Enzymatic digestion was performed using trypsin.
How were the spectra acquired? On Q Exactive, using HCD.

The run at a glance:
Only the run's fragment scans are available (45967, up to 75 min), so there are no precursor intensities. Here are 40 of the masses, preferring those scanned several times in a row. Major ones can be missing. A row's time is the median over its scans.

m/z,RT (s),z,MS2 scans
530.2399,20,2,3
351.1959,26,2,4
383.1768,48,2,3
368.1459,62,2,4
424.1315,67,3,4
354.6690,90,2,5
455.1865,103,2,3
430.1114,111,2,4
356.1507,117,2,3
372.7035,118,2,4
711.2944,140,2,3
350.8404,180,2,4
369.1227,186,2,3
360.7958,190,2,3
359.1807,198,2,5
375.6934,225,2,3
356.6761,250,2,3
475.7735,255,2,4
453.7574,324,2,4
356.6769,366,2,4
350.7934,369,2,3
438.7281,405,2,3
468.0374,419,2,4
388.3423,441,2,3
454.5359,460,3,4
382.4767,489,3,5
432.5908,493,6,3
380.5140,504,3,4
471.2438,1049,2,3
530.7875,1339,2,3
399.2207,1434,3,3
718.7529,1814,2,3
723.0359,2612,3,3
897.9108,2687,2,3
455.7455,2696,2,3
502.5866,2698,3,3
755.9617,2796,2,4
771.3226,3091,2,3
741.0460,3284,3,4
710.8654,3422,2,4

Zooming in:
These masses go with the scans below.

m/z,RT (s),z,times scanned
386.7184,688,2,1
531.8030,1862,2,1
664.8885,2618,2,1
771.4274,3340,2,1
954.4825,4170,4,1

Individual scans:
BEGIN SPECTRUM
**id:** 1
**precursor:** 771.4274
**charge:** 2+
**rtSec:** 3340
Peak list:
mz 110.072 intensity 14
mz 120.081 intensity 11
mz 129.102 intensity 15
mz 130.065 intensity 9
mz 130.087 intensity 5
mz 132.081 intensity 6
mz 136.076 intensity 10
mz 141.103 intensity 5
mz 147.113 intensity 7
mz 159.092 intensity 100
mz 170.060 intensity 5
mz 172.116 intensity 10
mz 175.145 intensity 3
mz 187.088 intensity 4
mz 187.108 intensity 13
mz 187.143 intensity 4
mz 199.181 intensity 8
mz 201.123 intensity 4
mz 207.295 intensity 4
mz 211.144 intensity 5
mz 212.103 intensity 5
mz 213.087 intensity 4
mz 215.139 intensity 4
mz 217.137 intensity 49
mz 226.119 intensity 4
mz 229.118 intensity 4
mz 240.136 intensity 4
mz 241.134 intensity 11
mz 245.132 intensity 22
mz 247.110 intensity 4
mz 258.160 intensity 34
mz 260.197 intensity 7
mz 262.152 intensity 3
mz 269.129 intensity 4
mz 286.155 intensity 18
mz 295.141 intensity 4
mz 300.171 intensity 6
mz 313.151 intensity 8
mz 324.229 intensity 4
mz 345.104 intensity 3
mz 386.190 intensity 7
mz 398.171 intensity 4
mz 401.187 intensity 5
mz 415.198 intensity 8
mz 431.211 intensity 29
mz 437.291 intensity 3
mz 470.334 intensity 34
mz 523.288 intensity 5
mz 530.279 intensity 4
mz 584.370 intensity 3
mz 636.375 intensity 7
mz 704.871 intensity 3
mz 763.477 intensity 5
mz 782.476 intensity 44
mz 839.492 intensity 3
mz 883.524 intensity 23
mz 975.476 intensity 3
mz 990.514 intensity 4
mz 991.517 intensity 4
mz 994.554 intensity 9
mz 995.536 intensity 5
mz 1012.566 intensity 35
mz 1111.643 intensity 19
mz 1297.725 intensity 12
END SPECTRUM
Matched peaks: [(129.102, "y(1)-H2O"), (130.087, "y(1)-NH3"), (147.113, "y(1)"), (159.092, "Imm-W"), (201.123, "internal VE-CO"), (211.144, "internal PL"), (212.103, "internal NP"), (217.137, "a(2)"), (229.118, "internal VE"), (245.132, "b(2)"), (258.160, "internal WV-CO"), (260.197, "y(2)"), (286.155, "internal WV"), (295.141, "internal PTN-H2O"), (300.171, "internal IW"), (313.151, "internal PTN"), (324.229, "internal PLL"), (415.198, "internal WVE"), (431.211, "b(3)"), (470.334, "y(4)"), (523.288, "internal PTNPL"), (530.279, "b(4)"), (636.375, "internal PTNPLL"), (782.476, "y(7)"), (883.524, "y(8)"), (994.554, "y(9)-H2O"), (995.536, "y(9)-NH3"), (1012.566, "y(9)"), (1111.643, "y(10)"), (1297.725, "y(11)")]
Best match: MIWVETPTNPLLK
Est. probability: 0.99

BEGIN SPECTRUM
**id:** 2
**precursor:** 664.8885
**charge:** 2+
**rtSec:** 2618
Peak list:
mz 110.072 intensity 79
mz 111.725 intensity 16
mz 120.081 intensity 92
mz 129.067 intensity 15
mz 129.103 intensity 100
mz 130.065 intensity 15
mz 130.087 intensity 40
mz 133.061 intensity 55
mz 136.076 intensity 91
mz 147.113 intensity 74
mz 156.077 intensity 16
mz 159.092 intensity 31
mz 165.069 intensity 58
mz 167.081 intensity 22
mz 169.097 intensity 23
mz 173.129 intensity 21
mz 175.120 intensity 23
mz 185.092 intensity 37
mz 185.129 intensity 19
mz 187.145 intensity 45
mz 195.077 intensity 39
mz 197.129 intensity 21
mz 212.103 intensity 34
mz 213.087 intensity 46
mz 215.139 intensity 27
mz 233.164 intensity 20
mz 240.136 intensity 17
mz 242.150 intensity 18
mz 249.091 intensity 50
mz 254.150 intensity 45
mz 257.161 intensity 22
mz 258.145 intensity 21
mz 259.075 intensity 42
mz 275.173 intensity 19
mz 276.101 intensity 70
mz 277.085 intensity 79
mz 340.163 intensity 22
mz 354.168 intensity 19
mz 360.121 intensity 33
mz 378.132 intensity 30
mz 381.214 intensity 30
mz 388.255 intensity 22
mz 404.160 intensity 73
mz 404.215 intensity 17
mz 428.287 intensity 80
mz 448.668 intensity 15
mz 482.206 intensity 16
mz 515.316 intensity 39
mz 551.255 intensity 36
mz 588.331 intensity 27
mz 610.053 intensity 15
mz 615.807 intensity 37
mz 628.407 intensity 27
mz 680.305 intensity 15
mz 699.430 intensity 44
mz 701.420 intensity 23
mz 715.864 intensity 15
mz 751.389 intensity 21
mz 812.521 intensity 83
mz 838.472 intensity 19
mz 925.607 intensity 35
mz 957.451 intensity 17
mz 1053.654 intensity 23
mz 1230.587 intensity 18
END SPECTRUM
Matched peaks: [(129.103, "y(1)-H2O"), (130.087, "y(1)-NH3"), (147.113, "y(1)"), (212.103, "b(2)-CH4SO"), (259.075, "b(2)-NH3"), (276.101, "b(2)"), (340.163, "b(3)-CH4SO"), (404.160, "b(3)"), (428.287, "y(4)"), (515.316, "y(5)"), (628.407, "y(6)"), (699.430, "y(7)"), (812.521, "y(8)"), (925.607, "y(9)"), (1053.654, "y(10)")]
Best match: M(ox)QQILALSPALK
Est. probability: 0.99

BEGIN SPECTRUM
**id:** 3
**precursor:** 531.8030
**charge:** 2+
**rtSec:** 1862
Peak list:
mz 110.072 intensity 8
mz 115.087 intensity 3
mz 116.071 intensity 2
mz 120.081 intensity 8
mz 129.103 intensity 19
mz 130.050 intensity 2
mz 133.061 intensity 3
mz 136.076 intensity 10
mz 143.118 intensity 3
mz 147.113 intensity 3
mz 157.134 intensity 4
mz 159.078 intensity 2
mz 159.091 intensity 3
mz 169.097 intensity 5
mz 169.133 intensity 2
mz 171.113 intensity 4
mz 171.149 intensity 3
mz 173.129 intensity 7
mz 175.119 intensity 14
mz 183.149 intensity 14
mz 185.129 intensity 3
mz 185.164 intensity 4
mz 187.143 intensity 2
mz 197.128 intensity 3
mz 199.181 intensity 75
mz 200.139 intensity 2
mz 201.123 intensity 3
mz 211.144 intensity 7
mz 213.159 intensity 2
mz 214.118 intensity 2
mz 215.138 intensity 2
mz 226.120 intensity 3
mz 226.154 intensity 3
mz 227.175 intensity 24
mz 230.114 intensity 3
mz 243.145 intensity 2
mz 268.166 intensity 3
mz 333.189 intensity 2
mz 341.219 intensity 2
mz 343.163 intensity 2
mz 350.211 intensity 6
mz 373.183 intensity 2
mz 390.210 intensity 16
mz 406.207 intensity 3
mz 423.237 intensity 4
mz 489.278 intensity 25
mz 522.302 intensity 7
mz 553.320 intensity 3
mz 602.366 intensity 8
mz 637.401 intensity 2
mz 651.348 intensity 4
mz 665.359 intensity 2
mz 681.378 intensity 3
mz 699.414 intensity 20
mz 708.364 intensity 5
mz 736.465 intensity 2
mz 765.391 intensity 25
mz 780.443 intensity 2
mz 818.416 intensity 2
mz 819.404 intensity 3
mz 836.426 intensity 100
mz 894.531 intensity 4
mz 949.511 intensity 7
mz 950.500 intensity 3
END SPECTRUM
Matched peaks: [(120.081, "Imm-F"), (157.134, "internal IA-CO"), (175.119, "y(1)"), (185.129, "internal IA"), (199.181, "a(2)"), (227.175, "b(2)"), (343.163, "internal GGEV"), (406.207, "y(3)-NH3"), (423.237, "y(3)"), (522.302, "y(4)"), (651.348, "y(5)"), (708.364, "y(6)"), (765.391, "y(7)"), (818.416, "y(8)-H2O"), (819.404, "y(8)-NH3"), (836.426, "y(8)"), (949.511, "y(9)")]
Best match: IIAGGEVFTR
Est. probability: 0.99

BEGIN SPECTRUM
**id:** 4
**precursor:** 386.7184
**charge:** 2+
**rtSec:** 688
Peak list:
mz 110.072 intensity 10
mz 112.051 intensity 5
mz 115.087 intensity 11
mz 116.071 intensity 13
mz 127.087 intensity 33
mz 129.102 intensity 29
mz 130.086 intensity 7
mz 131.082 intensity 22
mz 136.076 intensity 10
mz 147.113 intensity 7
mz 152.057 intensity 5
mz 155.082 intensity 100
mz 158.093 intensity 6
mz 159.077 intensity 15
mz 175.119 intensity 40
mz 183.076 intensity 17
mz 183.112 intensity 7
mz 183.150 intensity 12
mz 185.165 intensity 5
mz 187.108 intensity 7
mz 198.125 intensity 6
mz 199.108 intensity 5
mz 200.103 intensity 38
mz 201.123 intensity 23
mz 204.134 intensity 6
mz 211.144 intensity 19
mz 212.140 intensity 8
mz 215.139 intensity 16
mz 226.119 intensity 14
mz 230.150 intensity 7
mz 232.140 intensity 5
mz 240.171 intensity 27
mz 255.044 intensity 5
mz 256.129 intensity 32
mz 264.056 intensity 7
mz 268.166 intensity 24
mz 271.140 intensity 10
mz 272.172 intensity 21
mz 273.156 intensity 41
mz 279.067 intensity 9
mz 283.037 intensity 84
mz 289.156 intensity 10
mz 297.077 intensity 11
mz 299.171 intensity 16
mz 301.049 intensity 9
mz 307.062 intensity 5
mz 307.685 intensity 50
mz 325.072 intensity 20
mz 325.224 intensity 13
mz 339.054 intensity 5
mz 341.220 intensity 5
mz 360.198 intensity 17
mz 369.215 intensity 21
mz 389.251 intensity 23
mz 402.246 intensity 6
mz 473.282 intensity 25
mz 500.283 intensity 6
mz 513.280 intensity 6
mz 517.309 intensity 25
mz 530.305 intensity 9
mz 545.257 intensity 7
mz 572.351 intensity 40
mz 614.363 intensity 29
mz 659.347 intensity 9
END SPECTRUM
Matched peaks: [(131.082, "a(2)"), (158.093, "y(1)-NH3"), (159.077, "b(2)"), (175.119, "y(1)"), (256.129, "b(3)"), (299.171, "y(5)-NH3++"), (307.685, "y(5)++"), (389.251, "y(3)"), (500.283, "y(4)-NH3"), (517.309, "y(4)"), (614.363, "y(5)")]
Best match: SAPQITR
Est. probability: 0.50
Not ruled out: another sequence or form - 0.50

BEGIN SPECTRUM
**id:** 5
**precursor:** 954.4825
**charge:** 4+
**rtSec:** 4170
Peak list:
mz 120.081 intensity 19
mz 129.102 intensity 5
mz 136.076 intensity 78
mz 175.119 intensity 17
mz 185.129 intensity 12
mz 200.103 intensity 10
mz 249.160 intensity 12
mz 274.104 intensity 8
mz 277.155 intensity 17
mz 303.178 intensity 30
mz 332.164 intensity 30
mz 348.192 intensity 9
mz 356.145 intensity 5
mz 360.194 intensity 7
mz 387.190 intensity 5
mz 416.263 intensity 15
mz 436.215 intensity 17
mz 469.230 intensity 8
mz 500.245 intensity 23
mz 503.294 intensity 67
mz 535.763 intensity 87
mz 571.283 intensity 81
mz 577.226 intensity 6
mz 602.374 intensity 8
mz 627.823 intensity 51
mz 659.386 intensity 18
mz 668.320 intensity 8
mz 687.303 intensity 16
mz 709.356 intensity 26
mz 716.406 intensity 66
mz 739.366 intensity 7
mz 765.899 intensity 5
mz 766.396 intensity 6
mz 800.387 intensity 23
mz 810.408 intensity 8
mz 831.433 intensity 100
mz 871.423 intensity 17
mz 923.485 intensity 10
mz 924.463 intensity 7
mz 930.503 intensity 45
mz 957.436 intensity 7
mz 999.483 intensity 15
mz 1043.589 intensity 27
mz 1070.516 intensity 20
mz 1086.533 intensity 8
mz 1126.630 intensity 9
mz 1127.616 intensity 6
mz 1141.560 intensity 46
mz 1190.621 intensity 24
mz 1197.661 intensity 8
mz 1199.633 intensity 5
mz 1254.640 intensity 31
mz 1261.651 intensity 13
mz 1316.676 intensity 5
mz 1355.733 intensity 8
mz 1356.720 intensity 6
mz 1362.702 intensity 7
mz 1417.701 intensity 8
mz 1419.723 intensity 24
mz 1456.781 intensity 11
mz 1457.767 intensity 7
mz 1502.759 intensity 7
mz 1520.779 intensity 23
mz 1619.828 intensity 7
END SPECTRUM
Matched peaks: [(120.081, "Imm-F"), (136.076, "Imm-Y"), (175.119, "y(1)"), (185.129, "b(2)"), (200.103, "internal AQ"), (249.160, "internal LY-CO"), (274.104, "internal ASD"), (277.155, "internal LY"), (303.178, "y(2)"), (332.164, "b(3)"), (348.192, "internal ALY"), (356.145, "internal PEE"), (360.194, "internal M(ox)LV"), (387.190, "internal LASD"), (416.263, "y(3)"), (469.230, "internal PEEI"), (503.294, "y(4)"), (659.386, "y(6)"), (687.303, "b(6)"), (716.406, "y(7)"), (800.387, "b(7)"), (831.433, "y(8)"), (871.423, "b(8)"), (930.503, "y(9)"), (999.483, "b(9)"), (1043.589, "y(10)"), (1070.516, "b(10)"), (1126.630, "y(11)-CH4SO"), (1141.560, "b(11)"), (1190.621, "y(11)"), (1197.661, "y(12)-CH4SO"), (1254.640, "b(12)"), (1261.651, "y(12)"), (1355.733, "y(14)-CH4SO"), (1362.702, "y(13)"), (1417.701, "b(13)"), (1419.723, "y(14)"), (1456.781, "y(15)-CH4SO"), (1502.759, "y(15)-H2O"), (1520.779, "y(15)"), (1619.828, "y(16)")]
Best match: LAM(ox)PEEIAQAALYLASDASSFVTGTAM(ox)LVDGGVSIQR
Est. probability: 0.99

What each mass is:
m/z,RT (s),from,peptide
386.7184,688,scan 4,SAPQITR (uncertain)
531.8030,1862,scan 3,IIAGGEVFTR
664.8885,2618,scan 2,M(ox)QQILALSPALK
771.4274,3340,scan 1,MIWVETPTNPLLK
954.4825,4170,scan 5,LAM(ox)PEEIAQAALYLASDASSFVTGTAM(ox)LVDGGVSIQR